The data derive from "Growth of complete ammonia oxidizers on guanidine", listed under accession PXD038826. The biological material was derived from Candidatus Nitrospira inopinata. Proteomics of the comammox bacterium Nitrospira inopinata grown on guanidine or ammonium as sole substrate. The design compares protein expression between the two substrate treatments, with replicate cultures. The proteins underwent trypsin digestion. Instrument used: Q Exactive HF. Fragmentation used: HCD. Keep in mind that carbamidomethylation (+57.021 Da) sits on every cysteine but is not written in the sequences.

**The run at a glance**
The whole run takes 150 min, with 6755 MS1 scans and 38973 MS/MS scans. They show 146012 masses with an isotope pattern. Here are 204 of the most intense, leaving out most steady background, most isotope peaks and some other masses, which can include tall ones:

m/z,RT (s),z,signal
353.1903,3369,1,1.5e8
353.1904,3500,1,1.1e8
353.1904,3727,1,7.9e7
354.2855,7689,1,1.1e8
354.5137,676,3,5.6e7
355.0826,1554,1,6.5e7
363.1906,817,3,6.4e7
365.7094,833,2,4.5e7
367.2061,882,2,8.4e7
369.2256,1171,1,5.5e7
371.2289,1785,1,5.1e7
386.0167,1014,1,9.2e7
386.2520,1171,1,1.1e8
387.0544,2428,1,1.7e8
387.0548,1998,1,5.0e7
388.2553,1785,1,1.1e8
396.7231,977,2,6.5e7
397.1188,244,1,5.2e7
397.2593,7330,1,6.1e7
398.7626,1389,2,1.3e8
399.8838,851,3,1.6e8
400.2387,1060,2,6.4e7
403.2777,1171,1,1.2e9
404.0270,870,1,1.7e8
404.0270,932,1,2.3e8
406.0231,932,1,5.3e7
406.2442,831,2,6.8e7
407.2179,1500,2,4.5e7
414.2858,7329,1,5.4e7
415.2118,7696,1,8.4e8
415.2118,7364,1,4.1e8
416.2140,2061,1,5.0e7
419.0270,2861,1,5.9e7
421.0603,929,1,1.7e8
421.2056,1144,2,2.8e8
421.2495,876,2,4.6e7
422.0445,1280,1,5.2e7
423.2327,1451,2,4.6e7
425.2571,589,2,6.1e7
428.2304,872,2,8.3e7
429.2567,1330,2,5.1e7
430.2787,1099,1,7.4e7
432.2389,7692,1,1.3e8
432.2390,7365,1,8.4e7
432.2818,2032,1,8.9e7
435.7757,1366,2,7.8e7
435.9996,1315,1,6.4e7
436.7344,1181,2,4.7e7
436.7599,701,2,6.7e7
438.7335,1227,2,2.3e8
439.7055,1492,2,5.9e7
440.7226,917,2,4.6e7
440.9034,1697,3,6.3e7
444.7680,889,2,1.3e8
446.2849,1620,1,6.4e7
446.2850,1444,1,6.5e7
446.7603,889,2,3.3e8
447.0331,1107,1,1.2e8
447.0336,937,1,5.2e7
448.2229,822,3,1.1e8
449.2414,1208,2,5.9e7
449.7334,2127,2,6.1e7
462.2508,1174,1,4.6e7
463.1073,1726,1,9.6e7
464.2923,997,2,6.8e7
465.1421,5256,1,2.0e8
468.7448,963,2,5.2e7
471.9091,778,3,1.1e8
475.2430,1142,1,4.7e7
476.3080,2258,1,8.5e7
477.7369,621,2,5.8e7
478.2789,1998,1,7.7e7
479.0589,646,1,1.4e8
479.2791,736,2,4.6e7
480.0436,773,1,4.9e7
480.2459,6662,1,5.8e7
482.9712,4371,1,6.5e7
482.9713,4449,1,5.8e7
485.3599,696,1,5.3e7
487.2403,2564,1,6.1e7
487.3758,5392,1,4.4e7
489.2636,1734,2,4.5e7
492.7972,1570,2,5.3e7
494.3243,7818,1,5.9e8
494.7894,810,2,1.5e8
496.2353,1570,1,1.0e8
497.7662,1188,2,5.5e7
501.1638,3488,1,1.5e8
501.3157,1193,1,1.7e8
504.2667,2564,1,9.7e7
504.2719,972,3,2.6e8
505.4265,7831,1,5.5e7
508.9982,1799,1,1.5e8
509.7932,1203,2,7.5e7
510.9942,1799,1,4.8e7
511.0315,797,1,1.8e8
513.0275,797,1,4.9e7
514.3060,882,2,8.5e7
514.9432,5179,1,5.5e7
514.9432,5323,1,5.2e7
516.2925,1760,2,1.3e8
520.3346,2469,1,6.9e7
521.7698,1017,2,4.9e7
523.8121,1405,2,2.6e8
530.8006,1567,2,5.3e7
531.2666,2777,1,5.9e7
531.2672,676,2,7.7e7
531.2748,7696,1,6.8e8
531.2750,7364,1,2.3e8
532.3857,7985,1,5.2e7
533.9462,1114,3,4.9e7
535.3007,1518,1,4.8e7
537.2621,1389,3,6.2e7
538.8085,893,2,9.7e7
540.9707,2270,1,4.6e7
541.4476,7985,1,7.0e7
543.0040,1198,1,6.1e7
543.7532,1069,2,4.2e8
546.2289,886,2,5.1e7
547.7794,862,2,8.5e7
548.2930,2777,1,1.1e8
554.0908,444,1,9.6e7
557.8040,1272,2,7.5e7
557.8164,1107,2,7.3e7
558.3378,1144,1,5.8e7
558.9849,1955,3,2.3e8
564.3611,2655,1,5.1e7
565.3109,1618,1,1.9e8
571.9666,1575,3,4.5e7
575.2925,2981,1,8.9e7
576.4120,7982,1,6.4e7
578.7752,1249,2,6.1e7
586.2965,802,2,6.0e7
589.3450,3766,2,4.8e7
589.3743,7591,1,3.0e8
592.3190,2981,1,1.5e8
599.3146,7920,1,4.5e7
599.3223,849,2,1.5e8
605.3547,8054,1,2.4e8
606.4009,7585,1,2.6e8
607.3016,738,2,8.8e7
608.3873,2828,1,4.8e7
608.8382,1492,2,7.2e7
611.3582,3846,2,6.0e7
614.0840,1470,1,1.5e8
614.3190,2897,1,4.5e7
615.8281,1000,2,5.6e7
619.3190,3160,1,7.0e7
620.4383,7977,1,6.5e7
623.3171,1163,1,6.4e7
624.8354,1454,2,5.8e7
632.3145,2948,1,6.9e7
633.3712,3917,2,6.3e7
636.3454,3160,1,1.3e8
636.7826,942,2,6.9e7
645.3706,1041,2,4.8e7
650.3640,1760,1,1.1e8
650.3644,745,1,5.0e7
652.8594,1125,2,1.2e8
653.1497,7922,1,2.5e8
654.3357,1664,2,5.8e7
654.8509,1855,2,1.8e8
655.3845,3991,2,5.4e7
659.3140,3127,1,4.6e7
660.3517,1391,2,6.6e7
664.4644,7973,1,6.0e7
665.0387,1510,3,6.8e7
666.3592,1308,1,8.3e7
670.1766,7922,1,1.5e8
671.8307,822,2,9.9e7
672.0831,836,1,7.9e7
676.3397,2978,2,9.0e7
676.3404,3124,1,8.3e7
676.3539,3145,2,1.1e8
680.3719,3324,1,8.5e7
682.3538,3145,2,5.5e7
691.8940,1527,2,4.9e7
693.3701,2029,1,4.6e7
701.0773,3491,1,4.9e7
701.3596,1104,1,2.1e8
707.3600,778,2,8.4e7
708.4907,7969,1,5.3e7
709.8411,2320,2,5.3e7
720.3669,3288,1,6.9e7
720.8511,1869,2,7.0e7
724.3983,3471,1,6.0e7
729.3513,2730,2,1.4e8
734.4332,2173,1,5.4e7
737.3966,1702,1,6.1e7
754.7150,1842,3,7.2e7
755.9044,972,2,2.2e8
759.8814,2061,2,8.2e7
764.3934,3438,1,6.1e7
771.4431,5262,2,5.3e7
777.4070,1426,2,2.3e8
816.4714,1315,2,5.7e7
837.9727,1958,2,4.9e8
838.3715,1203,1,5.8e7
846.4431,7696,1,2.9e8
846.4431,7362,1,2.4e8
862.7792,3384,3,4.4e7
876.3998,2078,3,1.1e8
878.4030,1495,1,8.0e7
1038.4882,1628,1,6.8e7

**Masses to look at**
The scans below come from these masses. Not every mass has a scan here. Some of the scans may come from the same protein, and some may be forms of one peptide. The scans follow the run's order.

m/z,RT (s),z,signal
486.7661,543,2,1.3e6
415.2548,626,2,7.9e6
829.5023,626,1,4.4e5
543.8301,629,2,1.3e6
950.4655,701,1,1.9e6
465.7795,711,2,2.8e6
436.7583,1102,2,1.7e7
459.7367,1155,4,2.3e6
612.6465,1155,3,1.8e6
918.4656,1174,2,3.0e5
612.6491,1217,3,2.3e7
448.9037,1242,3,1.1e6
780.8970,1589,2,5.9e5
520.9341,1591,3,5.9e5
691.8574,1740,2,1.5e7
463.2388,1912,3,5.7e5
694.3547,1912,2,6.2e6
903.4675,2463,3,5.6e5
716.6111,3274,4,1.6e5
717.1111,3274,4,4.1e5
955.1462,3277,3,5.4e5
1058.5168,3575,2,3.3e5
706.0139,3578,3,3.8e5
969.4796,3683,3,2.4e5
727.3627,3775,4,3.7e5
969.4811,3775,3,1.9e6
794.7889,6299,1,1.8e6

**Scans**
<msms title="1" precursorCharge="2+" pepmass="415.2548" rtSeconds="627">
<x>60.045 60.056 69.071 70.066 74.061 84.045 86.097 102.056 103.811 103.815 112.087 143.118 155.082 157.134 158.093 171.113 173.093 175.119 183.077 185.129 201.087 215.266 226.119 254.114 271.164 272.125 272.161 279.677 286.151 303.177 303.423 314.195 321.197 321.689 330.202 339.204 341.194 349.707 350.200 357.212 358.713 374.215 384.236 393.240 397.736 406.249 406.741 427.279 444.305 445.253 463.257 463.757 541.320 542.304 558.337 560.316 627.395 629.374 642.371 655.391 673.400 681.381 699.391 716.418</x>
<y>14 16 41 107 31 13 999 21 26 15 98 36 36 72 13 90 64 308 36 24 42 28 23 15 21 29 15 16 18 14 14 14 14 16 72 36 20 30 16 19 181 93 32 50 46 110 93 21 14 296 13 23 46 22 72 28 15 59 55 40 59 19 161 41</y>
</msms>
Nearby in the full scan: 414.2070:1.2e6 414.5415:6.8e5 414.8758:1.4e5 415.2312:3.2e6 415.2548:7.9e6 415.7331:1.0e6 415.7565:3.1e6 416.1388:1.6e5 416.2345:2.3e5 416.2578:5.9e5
Explained peaks:
y1 175.119
y3 444.305
y4++ 279.677
y5++ 330.202
y6 716.418
y6++ 358.713
b2 171.113
b3 272.161
b6 655.391
y1-NH3 158.093
y2-NH3 314.195
y3-NH3 427.279
y4-NH3 541.320
y4-NH3++ 271.164
y5-NH3 642.371
y5-H2O++ 321.197
y5-NH3++ 321.689
y6-NH3 699.391
y6-H2O++ 349.707
y6-NH3++ 350.200
a2 143.118
a6 627.395
precursor-H2O++ 406.249
precursor-NH3++ 406.741
int. NLR 384.236
Imm-T 74.061
Imm-L/I 86.097
Imm-R-NH3 112.087
Leading candidate: IGTNLRR (prob. 0.99)
Source protein: RsbT co-antagonist protein RsbRD N-terminal domain-containing protein (NITINOP_2676, A0A0S4KW83, Candidatus Nitrospira)

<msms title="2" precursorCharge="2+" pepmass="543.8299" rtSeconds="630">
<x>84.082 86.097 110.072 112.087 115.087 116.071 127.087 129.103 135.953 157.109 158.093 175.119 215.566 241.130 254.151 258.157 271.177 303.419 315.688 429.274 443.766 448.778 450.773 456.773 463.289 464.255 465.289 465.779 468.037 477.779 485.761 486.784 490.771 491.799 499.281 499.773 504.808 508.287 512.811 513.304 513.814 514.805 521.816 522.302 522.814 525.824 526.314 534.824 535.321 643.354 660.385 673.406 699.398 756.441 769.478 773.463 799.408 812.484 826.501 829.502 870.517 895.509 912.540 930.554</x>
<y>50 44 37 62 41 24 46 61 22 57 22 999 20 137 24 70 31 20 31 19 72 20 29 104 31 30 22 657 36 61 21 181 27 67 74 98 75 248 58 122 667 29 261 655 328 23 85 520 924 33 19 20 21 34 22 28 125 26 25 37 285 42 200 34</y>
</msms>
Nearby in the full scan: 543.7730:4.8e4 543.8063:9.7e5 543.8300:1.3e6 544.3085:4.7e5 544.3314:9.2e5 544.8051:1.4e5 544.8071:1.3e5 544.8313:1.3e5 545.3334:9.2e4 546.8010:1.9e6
Explained peaks:
y1 175.119
y7 829.502
b2 258.157
b6 643.354
b7 756.441
b8 912.540
b8++ 456.773
y1-H2O 157.109
y1-NH3 158.093
y6-NH3 699.398
y7-NH3 812.484
b2-NH3 241.130
b8-NH3 895.509
precursor-H2O++ 534.824
precursor-NH3++ 535.321
Imm-L/I 86.097
Imm-R-NH3 112.087
Leading candidate: TRIGTNLRR (prob. 0.50) / anything else (prob. 0.50)
Source protein: RsbT co-antagonist protein RsbRD N-terminal domain-containing protein (NITINOP_2676, A0A0S4KW83, Candidatus Nitrospira), if the peptide is right

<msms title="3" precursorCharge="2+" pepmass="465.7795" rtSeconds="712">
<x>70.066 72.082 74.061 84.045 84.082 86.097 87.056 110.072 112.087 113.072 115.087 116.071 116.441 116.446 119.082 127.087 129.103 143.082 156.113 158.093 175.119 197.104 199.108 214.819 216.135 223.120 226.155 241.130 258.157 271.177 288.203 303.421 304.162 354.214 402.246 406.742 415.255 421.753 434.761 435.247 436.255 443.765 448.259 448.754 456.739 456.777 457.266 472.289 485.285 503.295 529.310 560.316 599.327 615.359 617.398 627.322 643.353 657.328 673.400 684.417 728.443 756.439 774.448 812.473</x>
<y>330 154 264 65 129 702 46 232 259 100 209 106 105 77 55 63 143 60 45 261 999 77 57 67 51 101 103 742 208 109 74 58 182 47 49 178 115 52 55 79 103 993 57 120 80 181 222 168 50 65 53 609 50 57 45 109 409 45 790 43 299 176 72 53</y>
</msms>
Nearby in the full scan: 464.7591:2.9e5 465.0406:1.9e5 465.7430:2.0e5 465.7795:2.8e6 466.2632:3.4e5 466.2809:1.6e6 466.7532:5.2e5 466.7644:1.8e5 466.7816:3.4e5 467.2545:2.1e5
Explained peaks:
y1 175.119
y2 288.203
y3 402.246
y4 503.295
y5 560.316
y6 673.400
y7++ 415.255
b2 258.157
b5 529.310
b6 643.353
b7 756.439
y1-NH3 158.093
y2-NH3 271.177
y4-H2O 485.285
y7-NH3 812.473
y7-NH3++ 406.742
b2-NH3 241.130
b3-NH3 354.214
a1 74.061
a6 615.359
a7 728.443
precursor-H2O++ 456.777
precursor-NH3++ 457.266
Imm-L/I 86.097
Imm-N 87.056
Imm-R-NH3 112.087
Leading candidate: TRIGTNLR (prob. 0.99)
Source protein: RsbT co-antagonist protein RsbRD N-terminal domain-containing protein (NITINOP_2676, A0A0S4KW83, Candidatus Nitrospira)

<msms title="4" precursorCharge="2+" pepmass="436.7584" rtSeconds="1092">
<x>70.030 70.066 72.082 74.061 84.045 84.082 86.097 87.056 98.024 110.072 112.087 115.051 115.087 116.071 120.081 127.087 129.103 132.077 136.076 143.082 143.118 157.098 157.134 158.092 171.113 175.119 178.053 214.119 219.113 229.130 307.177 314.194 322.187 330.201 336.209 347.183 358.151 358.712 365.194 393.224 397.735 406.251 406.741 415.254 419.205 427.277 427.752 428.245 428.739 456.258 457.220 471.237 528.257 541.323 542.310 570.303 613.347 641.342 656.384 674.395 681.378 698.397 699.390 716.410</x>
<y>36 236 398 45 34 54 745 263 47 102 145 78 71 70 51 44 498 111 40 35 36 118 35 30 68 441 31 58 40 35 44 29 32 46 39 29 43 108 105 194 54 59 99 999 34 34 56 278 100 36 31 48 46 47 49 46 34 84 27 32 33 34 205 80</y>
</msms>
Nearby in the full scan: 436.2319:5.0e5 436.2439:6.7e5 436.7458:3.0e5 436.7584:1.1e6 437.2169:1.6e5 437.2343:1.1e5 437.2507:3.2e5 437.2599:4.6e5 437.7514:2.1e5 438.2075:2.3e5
Against scan 1, the neutral mass is about 43.01 Da heavier. Recurring here: scan 1's y1, y5++ and y6++. Shifted by that mass: scan 1's b2 to 214.119, b6 to 698.397.
Explained peaks:
y1 175.119
y5++ 330.201
y6++ 358.712
b1 157.098
b2 214.119
b6 698.397
y1-NH3 158.092
y2-NH3 314.194
y3-NH3 427.277
y4-NH3 541.323
y6-NH3 699.390
a1 129.103
precursor-H2O++ 427.752
precursor-NH3++ 428.245
Imm-T 74.061
Imm-L/I 86.097
Imm-N 87.056
Imm-R-NH3 112.087
Leading candidate: [Carbamyl]-IGTNLRR (prob. 0.85) / anything else (prob. 0.15)
Source protein: RsbT co-antagonist protein RsbRD N-terminal domain-containing protein (NITINOP_2676, A0A0S4KW83, Candidatus Nitrospira)

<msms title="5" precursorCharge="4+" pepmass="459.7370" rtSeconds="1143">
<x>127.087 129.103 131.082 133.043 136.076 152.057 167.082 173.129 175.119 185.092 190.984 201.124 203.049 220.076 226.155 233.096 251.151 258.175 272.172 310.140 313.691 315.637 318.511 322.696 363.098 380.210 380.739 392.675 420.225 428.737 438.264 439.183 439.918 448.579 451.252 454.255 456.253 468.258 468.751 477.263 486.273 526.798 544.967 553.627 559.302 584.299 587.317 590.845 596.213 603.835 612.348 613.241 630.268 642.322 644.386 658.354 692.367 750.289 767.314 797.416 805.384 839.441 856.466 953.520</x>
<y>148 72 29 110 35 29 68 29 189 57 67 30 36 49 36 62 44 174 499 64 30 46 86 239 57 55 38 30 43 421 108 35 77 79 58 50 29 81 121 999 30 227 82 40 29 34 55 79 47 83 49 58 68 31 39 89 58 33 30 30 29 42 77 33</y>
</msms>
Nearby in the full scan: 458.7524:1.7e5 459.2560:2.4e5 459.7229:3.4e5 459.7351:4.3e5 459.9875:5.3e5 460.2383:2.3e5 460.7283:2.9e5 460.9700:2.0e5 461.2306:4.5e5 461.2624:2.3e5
Explained peaks:
y1 175.119
y4++ 258.175
y5 644.386
y5++ 322.696
y6++ 380.210
y7 856.466
y7++ 428.737
y8 953.520
y8++ 477.263
y8+++ 318.511
y9++ 526.798
y10++ 612.348
y11+++ 454.255
y14+++ 559.302
b3 363.098
b5 613.241
b6++ 392.675
y5-H2O++ 313.691
y7-NH3 839.441
y7-NH3++ 420.225
y8-H2O++ 468.258
y8-NH3++ 468.751
y10-NH3++ 603.835
b6-NH3 767.314
a1 133.043
a2 220.076
int. LH 251.151
int. PPD 310.140
int. PPDE 439.183
Leading candidate: CSDLHK[Carbamyl]VPPDELRAR (prob. 0.85) / anything else (prob. 0.15)
Source protein: RsbT co-antagonist protein RsbRD N-terminal domain-containing protein (NITINOP_2676, A0A0S4KW83, Candidatus Nitrospira)

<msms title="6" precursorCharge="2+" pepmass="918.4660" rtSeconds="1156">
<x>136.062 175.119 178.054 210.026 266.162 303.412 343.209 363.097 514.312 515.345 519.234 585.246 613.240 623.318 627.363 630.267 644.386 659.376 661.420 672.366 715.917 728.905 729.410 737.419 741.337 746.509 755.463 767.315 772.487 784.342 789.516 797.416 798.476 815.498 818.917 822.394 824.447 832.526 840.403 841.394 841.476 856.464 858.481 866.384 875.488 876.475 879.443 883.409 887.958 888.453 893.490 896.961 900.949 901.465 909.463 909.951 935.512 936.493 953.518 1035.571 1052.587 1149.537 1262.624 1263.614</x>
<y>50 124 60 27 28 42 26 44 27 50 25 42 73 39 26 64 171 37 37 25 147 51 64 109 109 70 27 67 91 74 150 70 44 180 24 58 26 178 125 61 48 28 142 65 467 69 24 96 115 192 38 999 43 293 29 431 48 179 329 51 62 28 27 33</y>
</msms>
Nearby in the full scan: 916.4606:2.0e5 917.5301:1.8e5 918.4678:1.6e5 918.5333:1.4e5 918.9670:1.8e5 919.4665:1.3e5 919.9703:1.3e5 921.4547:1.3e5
Same neutral mass as scan 5, at another charge and at about the same time. Recurring here: scan 5's b3, b5, y1, y5, y7 and y8.
Explained peaks:
y1 175.119
y4 515.345
y5 644.386
y7 856.464
y8 953.518
y9 1052.587
y12++ 737.419
b3 363.097
b5 613.240
b6 784.342
b7 883.409
y5-NH3 627.363
y8-H2O 935.512
y8-NH3 936.493
y11-NH3++ 672.366
y12-NH3++ 728.905
b6-NH3 767.315
b7-NH3 866.384
a5 585.246
precursor-H2O++ 909.463
precursor-NH3++ 909.951
y12-NH3++ isotope 729.410
Leading candidate: CSDLHK[Carbamyl]VPPDELRAR (prob. 0.90)
Source protein: RsbT co-antagonist protein RsbRD N-terminal domain-containing protein (NITINOP_2676, A0A0S4KW83, Candidatus Nitrospira)

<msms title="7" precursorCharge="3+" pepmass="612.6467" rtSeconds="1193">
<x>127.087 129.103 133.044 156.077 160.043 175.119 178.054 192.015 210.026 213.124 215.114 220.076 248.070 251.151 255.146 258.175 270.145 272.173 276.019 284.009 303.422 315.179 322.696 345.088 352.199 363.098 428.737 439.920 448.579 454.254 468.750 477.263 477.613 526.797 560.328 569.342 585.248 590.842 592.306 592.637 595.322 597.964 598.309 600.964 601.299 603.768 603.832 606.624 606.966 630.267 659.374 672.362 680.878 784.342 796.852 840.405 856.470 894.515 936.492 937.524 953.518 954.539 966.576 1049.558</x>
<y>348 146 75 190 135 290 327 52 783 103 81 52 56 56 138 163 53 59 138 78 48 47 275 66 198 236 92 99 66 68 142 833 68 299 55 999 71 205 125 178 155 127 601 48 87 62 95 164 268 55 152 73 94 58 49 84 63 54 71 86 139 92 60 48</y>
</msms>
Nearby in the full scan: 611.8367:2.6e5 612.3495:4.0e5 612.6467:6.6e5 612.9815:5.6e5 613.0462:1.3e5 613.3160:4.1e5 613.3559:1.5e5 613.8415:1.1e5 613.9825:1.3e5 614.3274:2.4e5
Same neutral mass as scan 5, at another charge. Recurring here: scan 5's y1, y4++, y5++, y7, y7++, y8, y8++ and y9++.
Explained peaks:
y1 175.119
y4++ 258.175
y5++ 322.696
y7 856.470
y7++ 428.737
y8 953.518
y8++ 477.263
y9++ 526.797
y11++ 680.878
b2 248.070
b3 363.098
b6 784.342
y8-NH3 936.492
y8-NH3++ 468.750
y10-NH3++ 603.832
y11-NH3++ 672.362
b3-H2O 345.088
a1 133.044
a2 220.076
precursor-NH3+++ 606.966
Leading candidate: CSDLHK[Carbamyl]VPPDELRAR (prob. 0.55) / anything else (prob. 0.45)
Source protein: RsbT co-antagonist protein RsbRD N-terminal domain-containing protein (NITINOP_2676, A0A0S4KW83, Candidatus Nitrospira), if the peptide is right

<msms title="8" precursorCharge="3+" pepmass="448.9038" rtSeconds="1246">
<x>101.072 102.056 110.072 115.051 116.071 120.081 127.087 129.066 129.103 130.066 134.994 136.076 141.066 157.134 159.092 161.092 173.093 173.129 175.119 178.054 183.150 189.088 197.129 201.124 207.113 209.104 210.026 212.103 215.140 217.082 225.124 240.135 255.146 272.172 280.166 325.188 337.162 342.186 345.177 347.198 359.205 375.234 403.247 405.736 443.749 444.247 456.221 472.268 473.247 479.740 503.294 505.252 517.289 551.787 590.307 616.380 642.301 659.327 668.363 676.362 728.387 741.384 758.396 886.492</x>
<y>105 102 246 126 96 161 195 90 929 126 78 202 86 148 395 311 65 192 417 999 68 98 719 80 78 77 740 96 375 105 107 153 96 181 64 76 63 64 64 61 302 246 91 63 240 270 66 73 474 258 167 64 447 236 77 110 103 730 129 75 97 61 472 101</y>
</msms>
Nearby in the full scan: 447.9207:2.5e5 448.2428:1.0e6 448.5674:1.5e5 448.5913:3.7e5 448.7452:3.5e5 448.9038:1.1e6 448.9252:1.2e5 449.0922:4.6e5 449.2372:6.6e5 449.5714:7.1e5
Explained peaks:
y1 175.119
y2 272.172
y3 359.205
y4 473.247
y5 659.327
y6 758.396
y7 886.492
y7++ 443.749
y9++ 551.787
y2-NH3 255.146
y4-NH3 456.221
y5-NH3 642.301
b2-H2O 225.124
b6-H2O 668.363
a1 102.056
a2 215.140
int. SEK 345.177
int. SEKV 444.247
Imm-W 159.092
Leading candidate: ELSEKVWNSPR (prob. 0.99)
Source protein: RsbT co-antagonist protein RsbRD N-terminal domain-containing protein (NITINOP_2676, A0A0S4KW83, Candidatus Nitrospira)

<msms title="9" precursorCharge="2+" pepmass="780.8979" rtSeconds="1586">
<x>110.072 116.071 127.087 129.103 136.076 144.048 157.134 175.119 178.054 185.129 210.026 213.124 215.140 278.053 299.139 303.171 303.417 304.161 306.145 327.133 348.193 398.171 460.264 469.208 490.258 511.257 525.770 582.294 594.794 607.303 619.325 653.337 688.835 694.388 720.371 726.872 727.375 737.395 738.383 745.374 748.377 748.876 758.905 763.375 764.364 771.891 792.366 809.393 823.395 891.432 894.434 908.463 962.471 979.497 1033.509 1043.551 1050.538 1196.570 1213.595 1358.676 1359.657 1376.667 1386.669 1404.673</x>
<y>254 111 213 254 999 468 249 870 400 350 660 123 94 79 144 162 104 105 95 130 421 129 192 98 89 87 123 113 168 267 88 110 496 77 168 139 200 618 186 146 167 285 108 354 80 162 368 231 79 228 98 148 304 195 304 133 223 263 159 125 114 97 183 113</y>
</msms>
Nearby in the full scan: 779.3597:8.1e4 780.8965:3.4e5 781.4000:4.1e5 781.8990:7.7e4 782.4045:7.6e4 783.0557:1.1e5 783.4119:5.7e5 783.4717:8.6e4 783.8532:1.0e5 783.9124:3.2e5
Explained peaks:
y1 175.119
y2 304.161
y3 460.264
y6 809.393
y7 908.463
y8 979.497
y8++ 490.258
y9 1050.538
y9++ 525.770
y10 1213.595
y10++ 607.303
y11 1376.667
y11++ 688.835
y12++ 745.374
b2 185.129
b3 348.193
b4 511.257
b5 582.294
b6 653.337
b12 1386.669
y6-NH3 792.366
y7-NH3 891.432
y8-NH3 962.471
y9-NH3 1033.509
y10-NH3 1196.570
a2 157.134
a12 1358.676
precursor-H2O++ 771.891
int. YY-CO 299.139
int. YAA 306.145
int. YY 327.133
int. YYA 398.171
int. YYAA 469.208
Imm-Y 136.076
Leading candidate: ALYYAAVGYERER (prob. 0.99)
Source protein: RsbT co-antagonist protein RsbRD N-terminal domain-containing protein (NITINOP_2676, A0A0S4KW83, Candidatus Nitrospira)

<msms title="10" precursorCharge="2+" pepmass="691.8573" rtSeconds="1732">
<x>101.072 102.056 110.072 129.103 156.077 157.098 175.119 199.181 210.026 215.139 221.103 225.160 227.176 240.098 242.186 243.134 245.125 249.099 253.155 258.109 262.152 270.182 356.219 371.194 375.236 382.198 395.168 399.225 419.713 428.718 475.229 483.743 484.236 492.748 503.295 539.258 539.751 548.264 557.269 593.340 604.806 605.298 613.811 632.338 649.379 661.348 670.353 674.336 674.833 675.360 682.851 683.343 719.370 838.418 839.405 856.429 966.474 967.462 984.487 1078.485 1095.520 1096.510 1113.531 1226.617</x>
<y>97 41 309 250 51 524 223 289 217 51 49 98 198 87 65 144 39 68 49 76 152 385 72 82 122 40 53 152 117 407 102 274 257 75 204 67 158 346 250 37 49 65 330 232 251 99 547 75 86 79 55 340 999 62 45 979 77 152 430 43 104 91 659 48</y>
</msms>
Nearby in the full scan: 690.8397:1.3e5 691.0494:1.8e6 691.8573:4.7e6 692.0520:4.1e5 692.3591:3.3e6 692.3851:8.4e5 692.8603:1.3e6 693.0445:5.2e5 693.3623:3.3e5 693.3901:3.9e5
Explained peaks:
y1 175.119
y2 262.152
y3 375.236
y4 503.295
y5 632.338
y6 719.370
y7 856.429
y7++ 428.718
y8 984.487
y8++ 492.748
y9 1113.531
y9++ 557.269
y10 1226.617
y10++ 613.811
b1 157.098
b2 270.182
b3 399.225
b10++ 604.806
y2-NH3 245.125
y7-H2O 838.418
y7-NH3 839.405
y7-H2O++ 419.713
y8-H2O 966.474
y8-NH3 967.462
y8-H2O++ 483.743
y8-NH3++ 484.236
y9-H2O 1095.520
y9-NH3 1096.510
y9-H2O++ 548.264
y10-NH3++ 605.298
a1 129.103
a2 242.186
precursor-H2O++ 682.851
precursor-NH3++ 683.343
int. IE-CO 215.139
int. EQ-H2O 240.098
int. IE 243.134
int. EQ 258.109
int. IEQ 371.194
int. EQH 395.168
Imm-Q 101.072
Imm-E 102.056
Imm-H 110.072
Leading candidate: [Carbamyl]-LIEQHSEQLSR (prob. 0.90)
Source protein: RsbT co-antagonist protein RsbRD N-terminal domain-containing protein (NITINOP_2676, A0A0S4KW83, Candidatus Nitrospira)

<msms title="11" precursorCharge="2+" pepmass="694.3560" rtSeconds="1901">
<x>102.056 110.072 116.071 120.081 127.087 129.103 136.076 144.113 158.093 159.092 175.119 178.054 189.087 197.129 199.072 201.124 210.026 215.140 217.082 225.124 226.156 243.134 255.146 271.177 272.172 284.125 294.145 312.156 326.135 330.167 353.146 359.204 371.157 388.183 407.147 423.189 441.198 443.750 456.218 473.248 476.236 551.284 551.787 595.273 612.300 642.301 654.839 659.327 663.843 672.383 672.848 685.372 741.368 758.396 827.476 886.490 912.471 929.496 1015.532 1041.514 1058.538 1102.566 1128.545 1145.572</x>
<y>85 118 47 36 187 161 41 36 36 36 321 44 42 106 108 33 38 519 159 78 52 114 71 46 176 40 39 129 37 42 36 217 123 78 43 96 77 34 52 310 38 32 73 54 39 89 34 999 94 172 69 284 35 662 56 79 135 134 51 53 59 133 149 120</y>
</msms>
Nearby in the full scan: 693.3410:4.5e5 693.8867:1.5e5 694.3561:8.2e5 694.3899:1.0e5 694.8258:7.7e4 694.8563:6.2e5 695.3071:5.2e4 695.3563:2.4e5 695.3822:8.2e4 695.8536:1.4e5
Against scan 8, this peptide measures about 43.01 Da heavier. Recurring here: scan 8's y1, y2, y3, y4, y5 and y6. Shifted by that mass: scan 8's y7 to 929.496.
Explained peaks:
y1 175.119
y2 272.172
y3 359.204
y4 473.248
y5 659.327
y6 758.396
y7 929.496
y8 1058.538
y9 1145.572
b2 243.134
b3 330.167
y1-NH3 158.093
y2-NH3 255.146
y4-NH3 456.218
y5-NH3 642.301
y6-NH3 741.368
y7-NH3 912.471
y8-NH3 1041.514
y9-NH3 1128.545
b2-H2O 225.124
b3-H2O 312.156
b4-H2O 441.198
b5-H2O 612.300
a1 102.056
a2 215.140
int. SE-CO 189.087
int. SE-H2O 199.072
int. LS 201.124
int. SE 217.082
int. K[Carbamyl]V 271.177
int. SEK[Carbamyl] 388.183
Imm-W 159.092
Leading candidate: ELSEK[Carbamyl]VWNSPR (prob. 0.90)
Source protein: RsbT co-antagonist protein RsbRD N-terminal domain-containing protein (NITINOP_2676, A0A0S4KW83, Candidatus Nitrospira)

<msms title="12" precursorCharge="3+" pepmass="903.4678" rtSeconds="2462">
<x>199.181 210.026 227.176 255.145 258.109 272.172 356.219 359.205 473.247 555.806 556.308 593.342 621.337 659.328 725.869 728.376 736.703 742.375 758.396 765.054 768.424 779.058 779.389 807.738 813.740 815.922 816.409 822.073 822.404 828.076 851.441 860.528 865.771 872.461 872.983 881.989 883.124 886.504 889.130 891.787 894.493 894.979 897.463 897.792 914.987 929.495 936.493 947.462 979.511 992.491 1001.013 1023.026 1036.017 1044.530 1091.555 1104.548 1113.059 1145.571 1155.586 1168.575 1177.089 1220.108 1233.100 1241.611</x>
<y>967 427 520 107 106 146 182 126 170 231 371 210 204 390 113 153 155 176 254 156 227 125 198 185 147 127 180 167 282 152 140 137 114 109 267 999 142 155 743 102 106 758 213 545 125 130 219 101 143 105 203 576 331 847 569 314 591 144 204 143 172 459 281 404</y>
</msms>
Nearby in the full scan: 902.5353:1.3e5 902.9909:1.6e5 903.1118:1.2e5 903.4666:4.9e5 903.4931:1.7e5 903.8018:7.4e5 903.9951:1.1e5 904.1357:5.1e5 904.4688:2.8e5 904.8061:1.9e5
Relative to scan 11, the neutral mass is about 1320.68 Da heavier. The peaks in common include scan 11's y2, y3, y4, y5, y6, y7 and y9.
Explained peaks:
y2 272.172
y3 359.205
y4 473.247
y5 659.328
y6 758.396
y7 929.495
y9 1145.571
y13++ 815.922
y14++ 872.461
y15++ 936.493
y16++ 1001.013
y17++ 1044.530
y18++ 1113.059
y19++ 1177.089
y20++ 1241.611
y20+++ 828.076
y21+++ 865.771
b2 227.176
b3 356.219
b5 621.337
b12++ 725.869
y2-NH3 255.145
y16-NH3++ 992.491
y17-NH3++ 1036.017
y18-NH3++ 1104.548
y19-NH3++ 1168.575
y20-NH3++ 1233.100
b8-H2O 947.462
a2 199.181
a5 593.342
precursor-H2O+++ 897.463
precursor-NH3+++ 897.792
int. EQ 258.109
Leading candidate: LIEQHSEQLSRELSEK[Carbamyl]VWNSPR (prob. 0.90)
Source protein: RsbT co-antagonist protein RsbRD N-terminal domain-containing protein (NITINOP_2676, A0A0S4KW83, Candidatus Nitrospira)

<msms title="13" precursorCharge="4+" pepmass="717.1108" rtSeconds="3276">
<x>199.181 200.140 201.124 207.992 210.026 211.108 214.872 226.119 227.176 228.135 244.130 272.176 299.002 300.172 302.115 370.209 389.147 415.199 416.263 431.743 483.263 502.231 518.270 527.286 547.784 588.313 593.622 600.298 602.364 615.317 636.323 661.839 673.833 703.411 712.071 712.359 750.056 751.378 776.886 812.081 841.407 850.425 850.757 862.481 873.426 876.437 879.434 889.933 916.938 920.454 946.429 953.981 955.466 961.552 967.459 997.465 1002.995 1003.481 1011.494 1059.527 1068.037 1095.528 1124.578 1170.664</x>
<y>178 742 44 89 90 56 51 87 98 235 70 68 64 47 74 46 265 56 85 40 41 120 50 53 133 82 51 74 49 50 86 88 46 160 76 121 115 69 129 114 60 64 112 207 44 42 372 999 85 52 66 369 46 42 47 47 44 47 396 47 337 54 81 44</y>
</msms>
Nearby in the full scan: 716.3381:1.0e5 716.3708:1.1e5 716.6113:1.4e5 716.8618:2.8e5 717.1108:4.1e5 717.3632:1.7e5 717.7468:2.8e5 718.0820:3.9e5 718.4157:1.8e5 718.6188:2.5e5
Explained peaks:
y4 416.263
y8++ 483.263
y9++ 547.784
y11++ 661.839
y13++ 776.886
y14++ 841.407
y15++ 889.933
y15+++ 593.622
y16++ 953.981
y16+++ 636.323
y17++ 1011.494
y18++ 1068.037
y18+++ 712.359
y19++ 1124.578
y19+++ 750.056
y20+++ 812.081
y21+++ 850.425
y22+++ 879.434
b2 228.135
b22+++ 873.426
y18-NH3++ 1059.527
b2-NH3 211.108
b15-H2O++ 876.437
a2 200.140
int. LL-CO 199.181
int. LS 201.124
int. LL 227.176
int. DK 244.130
int. WL-CO 272.176
int. WL 300.172
int. DW 302.115
int. SDW 389.147
int. DWL 415.199
int. LSDW 502.231
y21+++ isotope 850.757
Leading candidate: NLSDWLLDKPETEVEERYTELGAR picked at isotope +2 (prob. 0.98)
Source protein: RsbT co-antagonist protein RsbRD N-terminal domain-containing protein (NITINOP_2676, A0A0S4KW83, Candidatus Nitrospira)

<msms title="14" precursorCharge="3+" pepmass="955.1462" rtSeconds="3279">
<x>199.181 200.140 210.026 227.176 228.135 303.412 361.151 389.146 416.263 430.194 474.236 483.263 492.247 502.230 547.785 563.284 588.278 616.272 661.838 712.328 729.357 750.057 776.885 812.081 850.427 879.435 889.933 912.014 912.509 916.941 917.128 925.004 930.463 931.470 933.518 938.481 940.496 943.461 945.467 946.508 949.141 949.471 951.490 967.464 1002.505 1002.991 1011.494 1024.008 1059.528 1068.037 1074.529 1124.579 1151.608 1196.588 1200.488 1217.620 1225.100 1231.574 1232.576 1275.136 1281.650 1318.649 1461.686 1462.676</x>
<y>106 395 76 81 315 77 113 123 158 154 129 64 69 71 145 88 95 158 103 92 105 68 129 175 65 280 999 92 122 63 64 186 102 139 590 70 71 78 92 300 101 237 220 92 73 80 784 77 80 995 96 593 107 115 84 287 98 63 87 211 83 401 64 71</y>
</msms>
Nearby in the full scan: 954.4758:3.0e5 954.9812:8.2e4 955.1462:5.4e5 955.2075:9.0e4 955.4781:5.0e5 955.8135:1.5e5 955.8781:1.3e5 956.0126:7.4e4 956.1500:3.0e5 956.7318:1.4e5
Explained peaks:
y4 416.263
y8++ 483.263
y9++ 547.785
y11++ 661.838
y13++ 776.885
y15++ 889.933
y17++ 1011.494
y18++ 1068.037
y19++ 1124.579
y20++ 1217.620
y21++ 1275.136
y21+++ 850.427
y22++ 1318.649
y22+++ 879.435
y23+++ 917.128
b2 228.135
b4 430.194
b5 616.272
b6 729.357
y16-NH3++ 945.467
y17-NH3++ 1002.991
y18-NH3++ 1059.528
b6-NH3 712.328
a2 200.140
a5 588.278
precursor-H2O+++ 949.141
precursor-NH3+++ 949.471
int. LL-CO 199.181
int. LL 227.176
int. SDW 389.146
int. LSDW 502.230
Leading candidate: NLSDWLLDKPETEVEERYTELGAR (prob. 0.99)
Source protein: RsbT co-antagonist protein RsbRD N-terminal domain-containing protein (NITINOP_2676, A0A0S4KW83, Candidatus Nitrospira)

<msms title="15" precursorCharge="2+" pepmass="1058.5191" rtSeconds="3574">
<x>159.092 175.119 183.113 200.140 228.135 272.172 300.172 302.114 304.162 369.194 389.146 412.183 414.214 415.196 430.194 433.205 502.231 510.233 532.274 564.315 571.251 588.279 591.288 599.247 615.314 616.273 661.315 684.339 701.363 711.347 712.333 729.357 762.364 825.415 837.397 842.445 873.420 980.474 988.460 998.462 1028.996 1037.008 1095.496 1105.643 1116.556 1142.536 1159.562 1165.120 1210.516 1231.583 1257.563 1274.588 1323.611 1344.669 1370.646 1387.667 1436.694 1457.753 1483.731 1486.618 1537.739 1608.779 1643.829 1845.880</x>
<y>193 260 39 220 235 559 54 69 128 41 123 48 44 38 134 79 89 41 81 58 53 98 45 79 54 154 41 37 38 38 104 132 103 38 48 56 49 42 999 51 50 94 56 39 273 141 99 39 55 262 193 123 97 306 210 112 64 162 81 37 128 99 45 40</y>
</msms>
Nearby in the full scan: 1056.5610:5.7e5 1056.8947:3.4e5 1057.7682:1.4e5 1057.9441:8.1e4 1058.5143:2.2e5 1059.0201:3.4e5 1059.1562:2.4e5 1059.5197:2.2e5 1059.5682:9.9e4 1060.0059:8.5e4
Against scan 14, the neutral mass is about 747.39 Da lighter. The peaks in common include that scan's b2, b4, b5 and b6.
Explained peaks:
y1 175.119
y2 304.162
y3 433.205
y4 532.274
y5 661.315
y6 762.364
y8 988.460
y9 1159.562
y10 1274.588
y11 1387.667
b2 228.135
b4 430.194
b5 616.273
b6 729.357
b7 842.445
y3-H2O 415.196
y9-NH3 1142.536
y10-NH3 1257.563
y11-NH3 1370.646
y12-NH3 1483.731
b4-H2O 412.183
b5-NH3 599.247
b6-H2O 711.347
b6-NH3 712.333
b7-NH3 825.415
a2 200.140
a5 588.279
a6 701.363
int. WL 300.172
int. DW 302.114
int. SDW 389.146
int. LSDW 502.231
Imm-W 159.092
Leading candidate: NLSDWLLDK[Carbamyl]PETEVEER (prob. 0.90)
Source protein: RsbT co-antagonist protein RsbRD N-terminal domain-containing protein (NITINOP_2676, A0A0S4KW83, Candidatus Nitrospira)

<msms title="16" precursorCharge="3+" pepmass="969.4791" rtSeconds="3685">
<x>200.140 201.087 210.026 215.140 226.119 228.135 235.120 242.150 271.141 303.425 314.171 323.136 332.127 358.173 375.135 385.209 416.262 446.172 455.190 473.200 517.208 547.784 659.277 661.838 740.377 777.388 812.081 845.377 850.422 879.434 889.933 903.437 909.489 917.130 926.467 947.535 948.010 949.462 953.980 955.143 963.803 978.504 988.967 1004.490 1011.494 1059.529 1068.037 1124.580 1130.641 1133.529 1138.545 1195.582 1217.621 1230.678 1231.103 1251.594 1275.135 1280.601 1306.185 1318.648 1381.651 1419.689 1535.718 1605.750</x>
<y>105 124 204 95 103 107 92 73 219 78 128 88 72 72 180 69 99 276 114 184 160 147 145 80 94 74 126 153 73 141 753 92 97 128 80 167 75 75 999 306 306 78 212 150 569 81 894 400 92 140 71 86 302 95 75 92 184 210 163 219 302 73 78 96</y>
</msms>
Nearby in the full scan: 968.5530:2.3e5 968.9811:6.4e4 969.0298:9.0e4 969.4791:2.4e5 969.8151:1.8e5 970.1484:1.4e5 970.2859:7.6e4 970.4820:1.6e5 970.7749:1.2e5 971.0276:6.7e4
Explained peaks:
y4 416.262
y9++ 547.784
y11++ 661.838
y15++ 889.933
y16++ 953.980
y17++ 1011.494
y18++ 1068.037
y19++ 1124.580
y20++ 1217.621
y21++ 1275.135
y21+++ 850.422
y22++ 1318.648
y22+++ 879.434
y23+++ 917.130
b2 271.141
b3 358.173
b4 473.200
b5 659.277
y18-NH3++ 1059.529
b4-H2O 455.190
precursor-NH3+++ 963.803
int. LGA 242.150
Leading candidate: [Carbamyl]-NLSDWLLDKPETEVEERYTELGAR (prob. 0.35) / anything else (prob. 0.65)
Source protein: RsbT co-antagonist protein RsbRD N-terminal domain-containing protein (NITINOP_2676, A0A0S4KW83, Candidatus Nitrospira), if the peptide is right

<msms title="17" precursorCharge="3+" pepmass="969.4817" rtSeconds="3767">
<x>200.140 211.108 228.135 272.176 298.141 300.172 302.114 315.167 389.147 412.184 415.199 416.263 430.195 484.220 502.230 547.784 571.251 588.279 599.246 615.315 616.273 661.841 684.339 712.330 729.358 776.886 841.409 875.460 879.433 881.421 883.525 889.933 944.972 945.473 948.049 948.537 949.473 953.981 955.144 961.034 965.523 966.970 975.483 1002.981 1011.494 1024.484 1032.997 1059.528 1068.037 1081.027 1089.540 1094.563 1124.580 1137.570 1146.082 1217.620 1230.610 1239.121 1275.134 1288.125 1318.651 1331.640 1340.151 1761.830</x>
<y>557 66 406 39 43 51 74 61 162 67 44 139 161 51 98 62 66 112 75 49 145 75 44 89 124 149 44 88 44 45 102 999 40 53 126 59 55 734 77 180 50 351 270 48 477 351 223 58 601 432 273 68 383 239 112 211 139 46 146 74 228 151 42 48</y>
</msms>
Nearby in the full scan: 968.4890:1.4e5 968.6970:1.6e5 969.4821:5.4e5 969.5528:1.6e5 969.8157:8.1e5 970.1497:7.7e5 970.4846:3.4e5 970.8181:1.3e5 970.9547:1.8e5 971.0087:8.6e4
Compared with scan 14, the neutral mass is about 43.01 Da heavier. Shared peaks include scan 14's b4, b5, b6, y4, y9++, y11++, y13++ and y15++. Shifted by that mass, divided by the ion's charge: that scan's y17++ to 1032.997, y18++ to 1089.540, y19++ to 1146.082, y20++ to 1239.121, y22++ to 1340.151.
Explained peaks:
y4 416.263
y8 965.523
y9 1094.563
y9++ 547.784
y11++ 661.841
y13++ 776.886
y14++ 841.409
y15++ 889.933
y16++ 975.483
y17++ 1032.997
y18++ 1089.540
y19++ 1146.082
y20++ 1239.121
y22++ 1340.151
b2 228.135
b3 315.167
b4 430.195
b5 616.273
b6 729.358
y15-NH3 1761.830
y15-NH3++ 881.421
y16-NH3++ 966.970
y17-NH3++ 1024.484
y18-NH3++ 1081.027
y19-NH3++ 1137.570
y20-NH3++ 1230.610
y21-NH3++ 1288.125
y22-NH3++ 1331.640
b2-NH3 211.108
b3-NH3 298.141
b4-H2O 412.184
b5-NH3 599.246
b6-NH3 712.330
a2 200.140
a5 588.279
int. WL-CO 272.176
int. WL 300.172
int. DW 302.114
int. SDW 389.147
int. DWL 415.199
int. LSDW 502.230
Leading candidate: NLSDWLLDK[Carbamyl]PETEVEERYTELGAR (prob. 0.85) / anything else (prob. 0.15)
Source protein: RsbT co-antagonist protein RsbRD N-terminal domain-containing protein (NITINOP_2676, A0A0S4KW83, Candidatus Nitrospira)

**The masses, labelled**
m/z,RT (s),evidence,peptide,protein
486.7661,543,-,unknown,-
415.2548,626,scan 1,IGTNLRR,RsbT co-antagonist protein RsbRD N-terminal domain-containing protein (A0A0S4KW83)
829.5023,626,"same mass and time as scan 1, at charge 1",IGTNLRR,RsbT co-antagonist protein RsbRD N-terminal domain-containing protein (A0A0S4KW83)
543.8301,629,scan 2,TRIGTNLRR (only a guess),"RsbT co-antagonist protein RsbRD N-terminal domain-containing protein (A0A0S4KW83), if the peptide is right"
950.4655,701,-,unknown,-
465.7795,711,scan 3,TRIGTNLR,RsbT co-antagonist protein RsbRD N-terminal domain-containing protein (A0A0S4KW83)
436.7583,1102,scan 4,[Carbamyl]-IGTNLRR,RsbT co-antagonist protein RsbRD N-terminal domain-containing protein (A0A0S4KW83)
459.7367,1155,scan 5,CSDLHK[Carbamyl]VPPDELRAR,RsbT co-antagonist protein RsbRD N-terminal domain-containing protein (A0A0S4KW83)
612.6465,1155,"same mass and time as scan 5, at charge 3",CSDLHK[Carbamyl]VPPDELRAR,RsbT co-antagonist protein RsbRD N-terminal domain-containing protein (A0A0S4KW83)
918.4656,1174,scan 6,CSDLHK[Carbamyl]VPPDELRAR,RsbT co-antagonist protein RsbRD N-terminal domain-containing protein (A0A0S4KW83)
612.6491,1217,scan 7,CSDLHK[Carbamyl]VPPDELRAR (uncertain),"RsbT co-antagonist protein RsbRD N-terminal domain-containing protein (A0A0S4KW83), if the peptide is right"
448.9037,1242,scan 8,ELSEKVWNSPR,RsbT co-antagonist protein RsbRD N-terminal domain-containing protein (A0A0S4KW83)
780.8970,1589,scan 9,ALYYAAVGYERER,RsbT co-antagonist protein RsbRD N-terminal domain-containing protein (A0A0S4KW83)
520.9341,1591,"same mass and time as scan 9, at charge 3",ALYYAAVGYERER,RsbT co-antagonist protein RsbRD N-terminal domain-containing protein (A0A0S4KW83)
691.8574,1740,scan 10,[Carbamyl]-LIEQHSEQLSR,RsbT co-antagonist protein RsbRD N-terminal domain-containing protein (A0A0S4KW83)
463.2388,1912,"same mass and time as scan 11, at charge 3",ELSEK[Carbamyl]VWNSPR,RsbT co-antagonist protein RsbRD N-terminal domain-containing protein (A0A0S4KW83)
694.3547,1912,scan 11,ELSEK[Carbamyl]VWNSPR,RsbT co-antagonist protein RsbRD N-terminal domain-containing protein (A0A0S4KW83)
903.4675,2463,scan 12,LIEQHSEQLSRELSEK[Carbamyl]VWNSPR,RsbT co-antagonist protein RsbRD N-terminal domain-containing protein (A0A0S4KW83)
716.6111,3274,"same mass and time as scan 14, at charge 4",NLSDWLLDKPETEVEERYTELGAR,RsbT co-antagonist protein RsbRD N-terminal domain-containing protein (A0A0S4KW83)
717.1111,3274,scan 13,NLSDWLLDKPETEVEERYTELGAR picked at isotope +2,RsbT co-antagonist protein RsbRD N-terminal domain-containing protein (A0A0S4KW83)
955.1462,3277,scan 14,NLSDWLLDKPETEVEERYTELGAR,RsbT co-antagonist protein RsbRD N-terminal domain-containing protein (A0A0S4KW83)
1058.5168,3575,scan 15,NLSDWLLDK[Carbamyl]PETEVEER,RsbT co-antagonist protein RsbRD N-terminal domain-containing protein (A0A0S4KW83)
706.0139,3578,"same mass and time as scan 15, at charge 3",NLSDWLLDK[Carbamyl]PETEVEER,RsbT co-antagonist protein RsbRD N-terminal domain-containing protein (A0A0S4KW83)
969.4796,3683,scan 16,[Carbamyl]-NLSDWLLDKPETEVEERYTELGAR (only a guess),"RsbT co-antagonist protein RsbRD N-terminal domain-containing protein (A0A0S4KW83), if the peptide is right"
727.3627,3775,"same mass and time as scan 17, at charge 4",NLSDWLLDK[Carbamyl]PETEVEERYTELGAR,RsbT co-antagonist protein RsbRD N-terminal domain-containing protein (A0A0S4KW83)
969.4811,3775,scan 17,NLSDWLLDK[Carbamyl]PETEVEERYTELGAR,RsbT co-antagonist protein RsbRD N-terminal domain-containing protein (A0A0S4KW83)
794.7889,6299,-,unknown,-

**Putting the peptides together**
- Scans 1, 3, 4, 5, 6, 8, 9, 10, 11, 12, 13, 14, 15 and 17: 9 peptides of RsbT co-antagonist protein RsbRD N-terminal domain-containing protein (NITINOP_2676, A0A0S4KW83, Candidatus Nitrospira). These scans cover residues 9-45, 52-75 and 130-151 of its 161 residues. Scans 2, 7 and 16 may belong here too.